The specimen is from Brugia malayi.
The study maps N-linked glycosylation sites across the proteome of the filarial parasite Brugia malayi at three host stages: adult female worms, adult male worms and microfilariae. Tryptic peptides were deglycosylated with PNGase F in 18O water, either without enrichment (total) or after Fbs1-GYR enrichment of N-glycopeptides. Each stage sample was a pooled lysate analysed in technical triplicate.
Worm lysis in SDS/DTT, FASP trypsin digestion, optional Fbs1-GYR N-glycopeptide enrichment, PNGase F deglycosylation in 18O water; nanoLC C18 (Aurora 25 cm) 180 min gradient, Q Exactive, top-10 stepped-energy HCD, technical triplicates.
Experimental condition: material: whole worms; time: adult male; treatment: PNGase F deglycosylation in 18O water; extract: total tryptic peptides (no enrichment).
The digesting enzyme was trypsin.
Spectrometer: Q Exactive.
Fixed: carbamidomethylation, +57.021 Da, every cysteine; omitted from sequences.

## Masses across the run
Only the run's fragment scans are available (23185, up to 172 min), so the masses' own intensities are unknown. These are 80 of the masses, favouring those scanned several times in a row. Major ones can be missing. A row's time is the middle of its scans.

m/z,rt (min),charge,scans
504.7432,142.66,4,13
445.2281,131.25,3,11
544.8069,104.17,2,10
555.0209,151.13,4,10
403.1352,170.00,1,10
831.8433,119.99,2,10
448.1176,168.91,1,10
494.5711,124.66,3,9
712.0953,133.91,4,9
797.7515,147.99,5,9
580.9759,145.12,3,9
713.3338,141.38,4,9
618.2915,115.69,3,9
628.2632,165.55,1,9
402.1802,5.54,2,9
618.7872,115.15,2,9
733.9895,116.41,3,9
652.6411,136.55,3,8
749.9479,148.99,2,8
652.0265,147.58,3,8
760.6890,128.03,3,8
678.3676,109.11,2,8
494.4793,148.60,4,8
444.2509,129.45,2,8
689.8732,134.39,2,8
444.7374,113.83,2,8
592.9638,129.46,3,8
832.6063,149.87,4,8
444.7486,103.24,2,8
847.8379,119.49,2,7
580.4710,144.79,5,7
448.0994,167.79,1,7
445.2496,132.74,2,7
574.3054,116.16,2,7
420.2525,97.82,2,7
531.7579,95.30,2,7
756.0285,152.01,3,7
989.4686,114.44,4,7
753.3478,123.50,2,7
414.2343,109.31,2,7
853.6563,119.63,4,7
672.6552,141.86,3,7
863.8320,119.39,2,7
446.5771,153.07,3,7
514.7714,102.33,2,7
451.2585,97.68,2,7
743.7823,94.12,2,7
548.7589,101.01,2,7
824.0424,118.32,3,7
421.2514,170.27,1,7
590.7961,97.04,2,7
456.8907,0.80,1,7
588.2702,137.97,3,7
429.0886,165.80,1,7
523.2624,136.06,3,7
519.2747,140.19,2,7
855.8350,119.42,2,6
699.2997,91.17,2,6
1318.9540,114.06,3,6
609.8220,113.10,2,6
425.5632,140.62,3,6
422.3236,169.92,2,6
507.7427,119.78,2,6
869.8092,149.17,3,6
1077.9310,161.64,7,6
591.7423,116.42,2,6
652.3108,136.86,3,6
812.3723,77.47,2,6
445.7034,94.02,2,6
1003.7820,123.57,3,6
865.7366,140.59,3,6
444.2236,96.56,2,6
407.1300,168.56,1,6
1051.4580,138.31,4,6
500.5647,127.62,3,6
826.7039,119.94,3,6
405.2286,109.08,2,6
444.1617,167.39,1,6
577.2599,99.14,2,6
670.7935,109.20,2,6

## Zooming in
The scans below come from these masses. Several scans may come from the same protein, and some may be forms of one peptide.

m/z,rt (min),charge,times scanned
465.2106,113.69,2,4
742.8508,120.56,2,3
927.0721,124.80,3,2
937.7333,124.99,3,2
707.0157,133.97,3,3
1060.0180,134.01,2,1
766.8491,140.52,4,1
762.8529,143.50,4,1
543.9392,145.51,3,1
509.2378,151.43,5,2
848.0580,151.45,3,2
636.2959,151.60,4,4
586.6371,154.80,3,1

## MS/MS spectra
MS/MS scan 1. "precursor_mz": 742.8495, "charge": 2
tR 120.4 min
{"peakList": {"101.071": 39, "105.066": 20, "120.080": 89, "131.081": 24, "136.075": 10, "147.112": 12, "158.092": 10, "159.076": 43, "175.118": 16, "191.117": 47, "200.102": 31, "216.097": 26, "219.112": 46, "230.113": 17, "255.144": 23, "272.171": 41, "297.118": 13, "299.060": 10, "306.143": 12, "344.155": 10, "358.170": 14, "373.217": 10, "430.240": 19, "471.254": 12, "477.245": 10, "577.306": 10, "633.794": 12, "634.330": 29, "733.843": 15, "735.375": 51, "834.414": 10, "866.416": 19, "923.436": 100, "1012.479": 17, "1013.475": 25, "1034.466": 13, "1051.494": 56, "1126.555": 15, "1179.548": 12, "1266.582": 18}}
Candidate peptides:
1) FASQQGMTGFGTPR (confidence 99%)
Protein: BMA-UNC-87, isoform b (Bma-unc-87, A0A5S6PJF5)
Assignments: immonium Q (101.07), immonium F (120.08), internal AS-CO (131.08), y1-NH3 (158.09), internal AS (159.08), y1 (175.12), a2 (191.12), internal SQ (216.10), b2 (219.11), y2-NH3 (255.14), y2 (272.17), b3 (306.14), internal SQQ (344.16), y3 (373.22), y4 (430.24), y5 (577.31), y12^2 (633.79), y6 (634.33), prec-H2O^2 (733.84), y7 (735.38), y8 (866.42), y9 (923.44), y10-NH3 (1034.47), y10 (1051.49), y11 (1179.55), y12 (1266.58)

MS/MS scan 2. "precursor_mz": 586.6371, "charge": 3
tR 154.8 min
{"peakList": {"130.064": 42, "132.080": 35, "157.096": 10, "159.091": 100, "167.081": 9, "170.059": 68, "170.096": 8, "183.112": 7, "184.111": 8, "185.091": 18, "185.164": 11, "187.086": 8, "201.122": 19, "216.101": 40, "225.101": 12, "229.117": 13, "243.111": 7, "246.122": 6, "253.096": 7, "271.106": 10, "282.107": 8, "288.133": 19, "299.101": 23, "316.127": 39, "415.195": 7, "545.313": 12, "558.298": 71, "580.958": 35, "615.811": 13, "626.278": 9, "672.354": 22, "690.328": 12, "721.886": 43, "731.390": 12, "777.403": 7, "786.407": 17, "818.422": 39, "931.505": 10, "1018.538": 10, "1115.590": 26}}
Candidate peptides:
1) WEVLDPSISWQNRK (confidence 99%)
Protein: BMA-UNC-87, isoform b (Bma-unc-87, A0A5S6PJF5)
Assignments: internal PS-CO (157.10), immonium W (159.09), internal PS-H2O (167.08), internal SI-H2O (183.11), internal PS (185.09), internal SI (201.12), internal EV (229.12), a2 (288.13), b2 (316.13), b3 (415.20), y4 (545.31), y9^2 (558.30), prec-NH3^3 (580.96), y10^2 (615.81), y11^2 (672.35), y12^2 (721.89), y5 (731.39), y13-H2O^2 (777.40), y13^2 (786.41), y6 (818.42), y7 (931.51), y8 (1018.54), y9 (1115.59)

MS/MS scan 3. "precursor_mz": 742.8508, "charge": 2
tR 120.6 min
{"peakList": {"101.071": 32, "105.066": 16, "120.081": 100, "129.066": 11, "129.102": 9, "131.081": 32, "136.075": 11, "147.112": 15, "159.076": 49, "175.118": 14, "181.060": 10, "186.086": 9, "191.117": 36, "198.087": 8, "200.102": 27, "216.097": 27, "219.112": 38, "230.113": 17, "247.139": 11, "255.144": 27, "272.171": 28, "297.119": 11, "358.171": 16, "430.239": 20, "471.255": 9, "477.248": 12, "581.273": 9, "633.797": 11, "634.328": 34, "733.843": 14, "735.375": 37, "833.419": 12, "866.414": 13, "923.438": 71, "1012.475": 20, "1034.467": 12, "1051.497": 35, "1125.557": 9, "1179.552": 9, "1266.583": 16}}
The same precursor as scan 1 and at about the same time. Shared peaks include scan 1's y6, y7, y8, y9, y10, y11, y12 and y12^2.
Candidate peptides:
1) FASQQGMTGFGTPR (confidence 99%)
Protein: BMA-UNC-87, isoform b (Bma-unc-87, A0A5S6PJF5)
Assignments: immonium Q (101.07), immonium F (120.08), internal AS-CO (131.08), internal AS (159.08), y1 (175.12), internal QG (186.09), a2 (191.12), internal SQ-H2O (198.09), internal SQ (216.10), b2 (219.11), y2-NH3 (255.14), y2 (272.17), y4 (430.24), y11-H2O^2 (581.27), y12^2 (633.80), y6 (634.33), prec-H2O^2 (733.84), y7 (735.38), y8 (866.41), y9 (923.44), y10-NH3 (1034.47), y10 (1051.50), y11 (1179.55), y12 (1266.58)

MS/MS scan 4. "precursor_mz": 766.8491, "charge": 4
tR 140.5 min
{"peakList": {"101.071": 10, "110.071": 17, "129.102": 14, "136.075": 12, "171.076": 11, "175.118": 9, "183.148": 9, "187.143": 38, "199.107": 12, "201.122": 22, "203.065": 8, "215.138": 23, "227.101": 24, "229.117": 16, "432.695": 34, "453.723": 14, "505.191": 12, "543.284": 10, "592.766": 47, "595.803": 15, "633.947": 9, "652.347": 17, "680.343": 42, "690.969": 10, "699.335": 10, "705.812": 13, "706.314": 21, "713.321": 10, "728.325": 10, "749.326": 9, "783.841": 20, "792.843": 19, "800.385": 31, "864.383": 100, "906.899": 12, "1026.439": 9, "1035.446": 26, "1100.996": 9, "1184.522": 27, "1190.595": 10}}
Candidate peptides:
1) IRDSAHPEYDPESSIDSSTIPSQM(ox)GSNK (confidence 90%)
Protein: BMA-UNC-87, isoform b (Bma-unc-87, A0A5S6PJF5)
Assignments: immonium Q (101.07), immonium H (110.07), y1-H2O (129.10), immonium Y (136.08), internal TI-CO (187.14), internal PE-CO (199.11), internal SI (201.12), internal DS (203.07), internal TI (215.14), internal PE (227.10), internal ID (229.12), y8^2 (432.70), b8^2 (453.72), internal PEYD (505.19), b5 (543.28), b10^2 (592.77), b17^3 (633.95), a6 (652.35), b6 (680.34), b12^2 (705.81), b12^2 M+1 (706.31), b13^2 (749.33), b14-H2O^2 (783.84), b14^2 (792.84), y8-CH4SO (800.39), y8 (864.38), b16^2 (906.90), b19-H2O^2 (1035.45), b20^2 (1101.00), b10 (1184.52)

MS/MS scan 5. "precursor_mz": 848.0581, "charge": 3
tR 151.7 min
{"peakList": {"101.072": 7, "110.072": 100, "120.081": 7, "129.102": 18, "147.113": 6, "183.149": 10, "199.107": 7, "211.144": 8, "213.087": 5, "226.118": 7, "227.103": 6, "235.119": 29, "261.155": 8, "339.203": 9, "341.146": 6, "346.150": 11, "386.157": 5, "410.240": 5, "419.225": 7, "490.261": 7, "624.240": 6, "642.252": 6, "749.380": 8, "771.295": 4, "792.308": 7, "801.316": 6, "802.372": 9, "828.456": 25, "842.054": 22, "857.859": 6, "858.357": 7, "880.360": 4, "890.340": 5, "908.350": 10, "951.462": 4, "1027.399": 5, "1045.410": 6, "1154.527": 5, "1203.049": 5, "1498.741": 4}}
Candidate peptides:
1) HPEYDHEHPDQSEIPLQAGTNK (confidence 99%)
Protein: BMA-UNC-87, isoform b (Bma-unc-87, A0A5S6PJF5)
Assignments: immonium Q (101.07), immonium H (110.07), y1-H2O (129.10), y1 (147.11), internal IP-CO (183.15), internal PE-CO (199.11), internal IP (211.14), internal PD (213.09), internal PE (227.10), b2 (235.12), y2 (261.16), internal PLQ (339.20), internal PDQ (341.15), b3-H2O (346.15), internal PLQA (410.24), y4 (419.23), y5 (490.26), b5-H2O (624.24), b5 (642.25), y14^2 (749.38), internal PEYDHE (771.30), b13-H2O^2 (792.31), b13^2 (801.32), y21^3 (802.37), y8 (828.46), prec-H2O^3 (842.05), b14^2 (857.86), b14^2 M+1 (858.36), a7 (880.36), b7-H2O (890.34), b7 (908.35), b8-H2O (1027.40), b8 (1045.41), y20^2 (1154.53), y21^2 (1203.05)

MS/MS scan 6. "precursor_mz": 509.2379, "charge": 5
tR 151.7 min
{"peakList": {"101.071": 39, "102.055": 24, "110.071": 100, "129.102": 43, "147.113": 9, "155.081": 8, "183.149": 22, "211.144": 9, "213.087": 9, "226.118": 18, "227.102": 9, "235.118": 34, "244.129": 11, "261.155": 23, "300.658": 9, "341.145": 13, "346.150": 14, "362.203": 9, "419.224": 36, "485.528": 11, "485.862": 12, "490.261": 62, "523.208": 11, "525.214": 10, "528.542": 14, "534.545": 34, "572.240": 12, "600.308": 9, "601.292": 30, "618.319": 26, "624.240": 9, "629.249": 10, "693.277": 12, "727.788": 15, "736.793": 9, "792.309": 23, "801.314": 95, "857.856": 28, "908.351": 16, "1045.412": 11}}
Same neutral mass as scan 5, in a different charge state and at about the same time. Recurring here: that scan's b7, b8, b13^2, b14^2, y1, y2, y4 and y5.
Candidate peptides:
1) HPEYDHEHPDQSEIPLQAGTNK (confidence 99%)
Protein: BMA-UNC-87, isoform b (Bma-unc-87, A0A5S6PJF5)
Assignments: immonium Q (101.07), immonium E (102.06), immonium H (110.07), y1-H2O (129.10), y1 (147.11), internal IP-CO (183.15), internal IP (211.14), internal PD (213.09), internal PE (227.10), b2 (235.12), y2-NH3 (244.13), y2 (261.16), y6-H2O^2 (300.66), internal PDQ (341.15), b3-H2O (346.15), y3 (362.20), y4 (419.22), y5 (490.26), b8^2 (523.21), b13^3 (534.55), b14^3 (572.24), y6-H2O (600.31), y6-NH3 (601.29), y6 (618.32), b5-H2O (624.24), b10^2 (629.25), b11^2 (693.28), b12-H2O^2 (727.79), b12^2 (736.79), b13-H2O^2 (792.31), b13^2 (801.31), b14^2 (857.86), b7 (908.35), b8 (1045.41)

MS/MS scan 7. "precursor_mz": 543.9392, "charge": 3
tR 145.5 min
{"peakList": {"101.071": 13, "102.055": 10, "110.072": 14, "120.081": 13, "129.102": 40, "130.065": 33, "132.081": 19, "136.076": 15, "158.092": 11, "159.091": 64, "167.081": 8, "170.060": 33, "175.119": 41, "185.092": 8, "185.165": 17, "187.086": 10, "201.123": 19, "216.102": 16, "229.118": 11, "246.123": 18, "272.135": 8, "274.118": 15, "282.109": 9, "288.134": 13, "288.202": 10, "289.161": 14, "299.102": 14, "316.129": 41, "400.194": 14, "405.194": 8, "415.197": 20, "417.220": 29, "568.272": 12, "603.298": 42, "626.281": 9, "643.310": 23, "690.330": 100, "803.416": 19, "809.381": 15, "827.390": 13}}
Compared with scan 2, the neutral mass is about 128.09 Da lighter. The peaks in common include that scan's b2 and b3. Shifted by that mass: scan 2's y4 to 417.22 (y3 here), y5 to 603.30 (y4 here), y6 to 690.33 (y5 here), y7 to 803.42 (y6 here).
Candidate peptides:
1) WEVLDPSISWQNR (confidence 99%)
Protein: BMA-UNC-87, isoform b (Bma-unc-87, A0A5S6PJF5)
Assignments: immonium Q (101.07), immonium E (102.06), y1-NH3 (158.09), immonium W (159.09), internal PS-H2O (167.08), y1 (175.12), internal PS (185.09), internal SI (201.12), internal EV (229.12), internal SW-CO (246.12), y2-NH3 (272.14), internal SW (274.12), a2 (288.13), y2 (289.16), b2 (316.13), y3-NH3 (400.19), b3 (415.20), y3 (417.22), y4 (603.30), b5 (643.31), y5 (690.33), y6 (803.42), b7-H2O (809.38), b7 (827.39)

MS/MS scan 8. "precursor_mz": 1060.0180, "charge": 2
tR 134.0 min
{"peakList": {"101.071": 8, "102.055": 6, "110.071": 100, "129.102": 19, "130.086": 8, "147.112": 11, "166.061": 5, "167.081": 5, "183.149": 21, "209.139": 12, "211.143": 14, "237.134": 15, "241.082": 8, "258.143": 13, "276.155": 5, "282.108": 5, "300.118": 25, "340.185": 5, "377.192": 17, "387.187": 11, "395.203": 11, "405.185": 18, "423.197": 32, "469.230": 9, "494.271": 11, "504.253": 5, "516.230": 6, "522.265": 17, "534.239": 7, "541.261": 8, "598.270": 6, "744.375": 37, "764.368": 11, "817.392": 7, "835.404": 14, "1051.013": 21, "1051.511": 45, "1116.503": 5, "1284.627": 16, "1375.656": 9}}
Candidate peptides:
1) EGVHVNQAPSDLQPLEEEK (confidence 90%)
Protein: BMA-UNC-87, isoform b (Bma-unc-87, A0A5S6PJF5)
Assignments: immonium Q (101.07), a1 (102.06), immonium H (110.07), y1-H2O (129.10), y1-NH3 (130.09), y1 (147.11), internal PL-CO (183.15), internal VH-CO (209.14), internal PL (211.14), internal VH (237.13), a3 (258.14), y2 (276.16), internal PSD-H2O (282.11), internal PSD (300.12), internal PLE (340.19), y3-H2O (387.19), a4 (395.20), b4-H2O (405.19), b4 (423.20), internal PLEE (469.23), a5 (494.27), b5-H2O (504.25), y4-H2O (516.23), b5 (522.27), y4 (534.24), internal PSDLQ (541.26), internal PLEEE (598.27), y6 (744.38), b7 (764.37), b8-H2O (817.39), b8 (835.40), prec-H2O^2 (1051.01), prec-NH3^2 (1051.51), b11-H2O (1116.50), y11 (1284.63), b13 (1375.66)

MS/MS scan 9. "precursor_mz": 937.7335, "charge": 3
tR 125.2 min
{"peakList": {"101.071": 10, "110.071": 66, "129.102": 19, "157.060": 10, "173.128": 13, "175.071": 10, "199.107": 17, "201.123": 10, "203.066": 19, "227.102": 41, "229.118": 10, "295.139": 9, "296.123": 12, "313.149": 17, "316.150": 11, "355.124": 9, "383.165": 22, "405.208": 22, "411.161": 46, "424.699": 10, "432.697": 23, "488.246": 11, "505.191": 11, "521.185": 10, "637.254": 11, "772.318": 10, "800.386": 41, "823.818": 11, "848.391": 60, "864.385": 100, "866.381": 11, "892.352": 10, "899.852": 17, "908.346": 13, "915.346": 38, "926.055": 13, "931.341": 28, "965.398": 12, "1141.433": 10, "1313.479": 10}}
Candidate peptides: unidentified

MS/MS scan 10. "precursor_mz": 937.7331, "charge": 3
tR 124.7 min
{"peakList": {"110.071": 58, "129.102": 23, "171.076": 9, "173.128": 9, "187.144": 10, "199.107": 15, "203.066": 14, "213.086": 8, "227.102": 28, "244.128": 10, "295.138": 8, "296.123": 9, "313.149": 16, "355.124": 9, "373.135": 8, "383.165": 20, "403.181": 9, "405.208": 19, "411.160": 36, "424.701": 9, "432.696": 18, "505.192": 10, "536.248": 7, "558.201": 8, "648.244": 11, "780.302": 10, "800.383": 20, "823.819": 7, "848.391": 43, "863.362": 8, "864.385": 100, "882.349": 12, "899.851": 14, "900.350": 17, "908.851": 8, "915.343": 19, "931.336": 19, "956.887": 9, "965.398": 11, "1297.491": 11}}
Candidate peptides:
1) DSAHPEYDP(ox)ESSIDSSTIP(ox)SQMGSNK (confidence 20%)
2) DSAHP(ox)EYDPESSIDSSTIP(ox)SQMGSNK (confidence 15%)
These differ only in where the modification sits.
Protein: BMA-UNC-87, isoform b (Bma-unc-87, A0A5S6PJF5), if the peptide is right
Assignments (first sequence): immonium H (110.07), y1-H2O (129.10), internal PE-CO (199.11), b2 (203.07), internal PE (227.10), y2-NH3 (244.13), a4 (383.17), internal SSID (403.18), y4 (405.21), b4 (411.16), y8^2 (432.70), internal PEYD (505.19), y5 (536.25), b14^2 (780.30), b15^2 (823.82), y8 (864.39), b17-H2O^2 (908.85), b8 (915.34), b18-H2O^2 (965.40)

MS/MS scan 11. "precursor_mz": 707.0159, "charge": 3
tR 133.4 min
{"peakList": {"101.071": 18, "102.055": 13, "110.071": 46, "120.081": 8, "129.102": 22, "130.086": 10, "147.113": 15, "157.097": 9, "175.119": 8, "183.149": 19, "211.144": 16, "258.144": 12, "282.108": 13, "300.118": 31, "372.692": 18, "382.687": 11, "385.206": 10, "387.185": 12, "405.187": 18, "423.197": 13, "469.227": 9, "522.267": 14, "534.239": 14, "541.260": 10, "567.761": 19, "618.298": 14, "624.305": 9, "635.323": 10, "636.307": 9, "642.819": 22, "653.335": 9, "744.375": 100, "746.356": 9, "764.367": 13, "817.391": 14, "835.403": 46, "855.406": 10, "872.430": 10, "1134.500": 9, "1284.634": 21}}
The same neutral mass as scan 8, in a different charge state. Recurring here: scan 8's b4, b5, b7, b8, y1, y4, y6 and y11.
Candidate peptides:
1) EGVHVNQAPSDLQPLEEEK (confidence 99%)
Protein: BMA-UNC-87, isoform b (Bma-unc-87, A0A5S6PJF5)
Assignments: immonium Q (101.07), a1 (102.06), immonium H (110.07), y1-H2O (129.10), y1-NH3 (130.09), y1 (147.11), internal GV (157.10), internal PL-CO (183.15), internal PL (211.14), a3 (258.14), internal PSD-H2O (282.11), internal PSD (300.12), y6^2 (372.69), b7^2 (382.69), y3-H2O (387.19), b4-H2O (405.19), b4 (423.20), internal PLEE (469.23), b5 (522.27), y4 (534.24), internal PSDLQ (541.26), b11^2 (567.76), b6-H2O (618.30), b12^2 (624.31), b6 (636.31), y11^2 (642.82), y6 (744.38), b7-H2O (746.36), b7 (764.37), b8-H2O (817.39), b8 (835.40), y7-NH3 (855.41), y7 (872.43), y11 (1284.63)

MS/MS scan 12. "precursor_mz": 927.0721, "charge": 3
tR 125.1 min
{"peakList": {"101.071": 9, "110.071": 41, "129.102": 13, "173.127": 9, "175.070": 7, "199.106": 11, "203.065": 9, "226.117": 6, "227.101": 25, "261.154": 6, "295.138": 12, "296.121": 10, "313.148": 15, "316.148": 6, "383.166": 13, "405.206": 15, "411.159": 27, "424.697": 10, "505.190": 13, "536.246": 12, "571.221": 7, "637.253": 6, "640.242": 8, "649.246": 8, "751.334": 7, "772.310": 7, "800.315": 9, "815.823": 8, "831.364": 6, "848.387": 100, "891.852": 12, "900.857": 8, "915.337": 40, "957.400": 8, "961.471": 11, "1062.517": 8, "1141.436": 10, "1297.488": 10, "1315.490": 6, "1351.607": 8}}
Candidate peptides:
1) DSAHPEYDPESSIDSSTIPSQMGSNK (confidence 99%)
Protein: BMA-UNC-87, isoform b (Bma-unc-87, A0A5S6PJF5)
Assignments: immonium Q (101.07), immonium H (110.07), y1-H2O (129.10), a2 (175.07), internal PE-CO (199.11), b2 (203.07), internal PE (227.10), y2 (261.15), internal PSQ-H2O (295.14), internal PSQ (313.15), internal SID (316.15), a4 (383.17), y4 (405.21), b4 (411.16), y8^2 (424.70), internal PEYD (505.19), y5 (536.25), b10^2 (571.22), b6 (637.25), b12-H2O^2 (649.25), y7 (751.33), b14^2 (772.31), b7 (800.32), b15^2 (815.82), y8-NH3 (831.36), y8 (848.39), b17-H2O^2 (900.86), b8 (915.34), b18-H2O^2 (957.40), y9 (961.47), y10 (1062.52), b10 (1141.44), b12-H2O (1297.49), b12 (1315.49), y13 (1351.61)

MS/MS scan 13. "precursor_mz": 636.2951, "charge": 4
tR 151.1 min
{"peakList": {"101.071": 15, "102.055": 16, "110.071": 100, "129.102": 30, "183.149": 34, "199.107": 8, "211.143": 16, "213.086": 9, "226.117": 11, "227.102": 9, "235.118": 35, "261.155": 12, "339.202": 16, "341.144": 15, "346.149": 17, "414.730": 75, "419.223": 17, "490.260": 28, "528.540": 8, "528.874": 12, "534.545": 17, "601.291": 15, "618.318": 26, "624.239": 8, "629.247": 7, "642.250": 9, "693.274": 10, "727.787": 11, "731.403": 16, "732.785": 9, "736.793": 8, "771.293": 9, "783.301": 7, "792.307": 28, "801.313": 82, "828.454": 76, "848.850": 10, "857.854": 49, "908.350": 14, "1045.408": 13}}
Same neutral mass as scan 5, at another charge. Recurring here: scan 5's b7, b8, b13^2, b14^2, y2, y4, y5 and y8.
Candidate peptides:
1) HPEYDHEHPDQSEIPLQAGTNK (confidence 99%)
Protein: BMA-UNC-87, isoform b (Bma-unc-87, A0A5S6PJF5)
Assignments: immonium Q (101.07), immonium E (102.06), immonium H (110.07), y1-H2O (129.10), internal IP-CO (183.15), internal PE-CO (199.11), internal IP (211.14), internal PD (213.09), internal PE (227.10), b2 (235.12), y2 (261.16), internal PLQ (339.20), internal PDQ (341.14), b3-H2O (346.15), y8^2 (414.73), y4 (419.22), y5 (490.26), b13^3 (534.55), y6-NH3 (601.29), y6 (618.32), b5-H2O (624.24), b10^2 (629.25), b5 (642.25), b11^2 (693.27), b12-H2O^2 (727.79), y7 (731.40), b12^2 (736.79), internal PEYDHE (771.29), b13-H2O^2 (792.31), b13^2 (801.31), y8 (828.45), b14-H2O^2 (848.85), b14^2 (857.85), b7 (908.35), b8 (1045.41)

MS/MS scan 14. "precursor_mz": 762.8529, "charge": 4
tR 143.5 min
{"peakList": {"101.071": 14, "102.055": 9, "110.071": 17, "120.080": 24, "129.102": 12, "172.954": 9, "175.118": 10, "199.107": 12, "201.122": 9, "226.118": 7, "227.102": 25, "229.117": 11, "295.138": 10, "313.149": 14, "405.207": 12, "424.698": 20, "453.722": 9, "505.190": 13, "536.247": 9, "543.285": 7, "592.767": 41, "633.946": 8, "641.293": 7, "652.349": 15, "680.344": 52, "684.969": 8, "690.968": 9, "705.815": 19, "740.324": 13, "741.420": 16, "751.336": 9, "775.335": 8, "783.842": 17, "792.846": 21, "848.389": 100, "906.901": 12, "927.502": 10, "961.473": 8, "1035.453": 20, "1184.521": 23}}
Relative to scan 4, this peptide measures about 15.98 Da lighter. Shared peaks include scan 4's b6, b8^2, b10, b10^2, b12^2, b14^2, b16^2 and b17^3. Moved by the same mass, divided by the ion's charge: scan 4's y8 to 848.39, y8^2 to 424.70.
Candidate peptides:
1) IRDSAHPEYDPESSIDSSTIPSQMGSNK (confidence 99%)
Protein: BMA-UNC-87, isoform b (Bma-unc-87, A0A5S6PJF5)
Assignments: immonium Q (101.07), immonium E (102.06), immonium H (110.07), y1-H2O (129.10), internal PE-CO (199.11), internal SI (201.12), internal PE (227.10), internal ID (229.12), internal PSQ-H2O (295.14), internal PSQ (313.15), y4 (405.21), y8^2 (424.70), b8^2 (453.72), internal PEYD (505.19), y5 (536.25), b5 (543.29), b10^2 (592.77), b17^3 (633.95), b11^2 (641.29), a6 (652.35), b6 (680.34), b12^2 (705.82), b13-H2O^2 (740.32), y7 (751.34), b14-H2O^2 (783.84), b14^2 (792.85), y8 (848.39), b16^2 (906.90), y9 (961.47), b19-H2O^2 (1035.45), b10 (1184.52)

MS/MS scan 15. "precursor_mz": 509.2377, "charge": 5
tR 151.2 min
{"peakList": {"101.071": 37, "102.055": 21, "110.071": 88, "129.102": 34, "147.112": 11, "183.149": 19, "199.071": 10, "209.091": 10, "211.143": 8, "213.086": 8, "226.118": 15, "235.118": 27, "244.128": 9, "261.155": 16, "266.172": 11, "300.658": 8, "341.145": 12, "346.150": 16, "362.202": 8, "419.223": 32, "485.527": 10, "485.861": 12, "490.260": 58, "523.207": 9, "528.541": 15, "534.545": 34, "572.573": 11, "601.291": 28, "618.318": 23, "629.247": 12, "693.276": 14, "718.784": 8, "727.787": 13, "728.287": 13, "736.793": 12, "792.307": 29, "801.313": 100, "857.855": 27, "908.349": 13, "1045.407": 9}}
The same neutral mass as scan 5, at another charge. Recurring here: scan 5's b7, b8, b13^2, b14^2, y1, y2, y4 and y5.
Candidate peptides:
1) HPEYDHEHPDQSEIPLQAGTNK (confidence 99%)
Protein: BMA-UNC-87, isoform b (Bma-unc-87, A0A5S6PJF5)
Assignments: immonium Q (101.07), immonium E (102.06), immonium H (110.07), y1-H2O (129.10), y1 (147.11), internal IP-CO (183.15), internal IP (211.14), internal PD (213.09), b2 (235.12), y2-NH3 (244.13), y2 (261.16), y6-H2O^2 (300.66), internal PDQ (341.15), b3-H2O (346.15), y3 (362.20), y4 (419.22), y5 (490.26), b8^2 (523.21), b13^3 (534.55), y6-NH3 (601.29), y6 (618.32), b10^2 (629.25), b11^2 (693.28), b12-H2O^2 (727.79), b12-H2O^2 M+1 (728.29), b12^2 (736.79), b13-H2O^2 (792.31), b13^2 (801.31), b14^2 (857.86), b7 (908.35), b8 (1045.41)

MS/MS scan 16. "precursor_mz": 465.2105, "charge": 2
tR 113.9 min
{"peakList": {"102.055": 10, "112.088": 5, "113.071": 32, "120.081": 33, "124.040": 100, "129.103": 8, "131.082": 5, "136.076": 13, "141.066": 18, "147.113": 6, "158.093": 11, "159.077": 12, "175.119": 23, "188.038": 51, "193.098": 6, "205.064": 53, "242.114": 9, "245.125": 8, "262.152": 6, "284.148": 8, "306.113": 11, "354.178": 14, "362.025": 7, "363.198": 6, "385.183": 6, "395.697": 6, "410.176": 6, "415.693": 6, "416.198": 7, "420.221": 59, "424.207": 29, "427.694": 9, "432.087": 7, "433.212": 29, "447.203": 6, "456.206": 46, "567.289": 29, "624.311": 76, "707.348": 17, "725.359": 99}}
Candidate peptides:
1) GM(ox)TGFGTSR (confidence 99%)
Protein: BMA-UNC-87, isoform b (Bma-unc-87, A0A5S6PJF5)
Assignments: immonium R-NH3 (112.09), immonium F (120.08), internal TG-CO (131.08), b2-CH4SO (141.07), y1-NH3 (158.09), internal TG (159.08), y1 (175.12), b2 (205.06), b3-CH4SO (242.11), y2-NH3 (245.13), y2 (262.15), y5^2 (284.15), b3 (306.11), y7-H2O^2 (354.18), y3 (363.20), y4 (420.22), y8-H2O^2 (427.69), prec-CH4SO^2 (433.21), prec-H2O^2 (456.21), y5 (567.29), y6 (624.31), y7-H2O (707.35), y7 (725.36)

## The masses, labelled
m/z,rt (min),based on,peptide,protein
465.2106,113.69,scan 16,GM(ox)TGFGTSR,Bma-unc-87
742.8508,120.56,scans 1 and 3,FASQQGMTGFGTPR,Bma-unc-87
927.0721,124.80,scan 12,DSAHPEYDPESSIDSSTIPSQMGSNK,Bma-unc-87
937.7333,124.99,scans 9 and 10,DSAHPEYDP(ox)ESSIDSSTIP(ox)SQMGSNK (only a guess),"Bma-unc-87, if the peptide is right"
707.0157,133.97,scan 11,EGVHVNQAPSDLQPLEEEK,Bma-unc-87
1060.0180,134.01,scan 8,EGVHVNQAPSDLQPLEEEK,Bma-unc-87
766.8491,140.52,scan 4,IRDSAHPEYDPESSIDSSTIPSQM(ox)GSNK,Bma-unc-87
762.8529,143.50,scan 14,IRDSAHPEYDPESSIDSSTIPSQMGSNK,Bma-unc-87
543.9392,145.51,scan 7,WEVLDPSISWQNR,Bma-unc-87
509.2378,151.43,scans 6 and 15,HPEYDHEHPDQSEIPLQAGTNK,Bma-unc-87
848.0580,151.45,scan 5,HPEYDHEHPDQSEIPLQAGTNK,Bma-unc-87
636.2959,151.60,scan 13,HPEYDHEHPDQSEIPLQAGTNK,Bma-unc-87
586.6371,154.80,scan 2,WEVLDPSISWQNRK,Bma-unc-87

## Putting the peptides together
- Scans 1, 2, 3, 4, 5, 6, 7, 8, 11, 12, 13, 14, 15 and 16: 8 peptides of BMA-UNC-87, isoform b (Bma-unc-87, A0A5S6PJF5). These scans cover residues 123-141, 182-203, 209-217, 223-250, 265-278 and 292-305 of its 376 residues. Scan 10 may belong here too.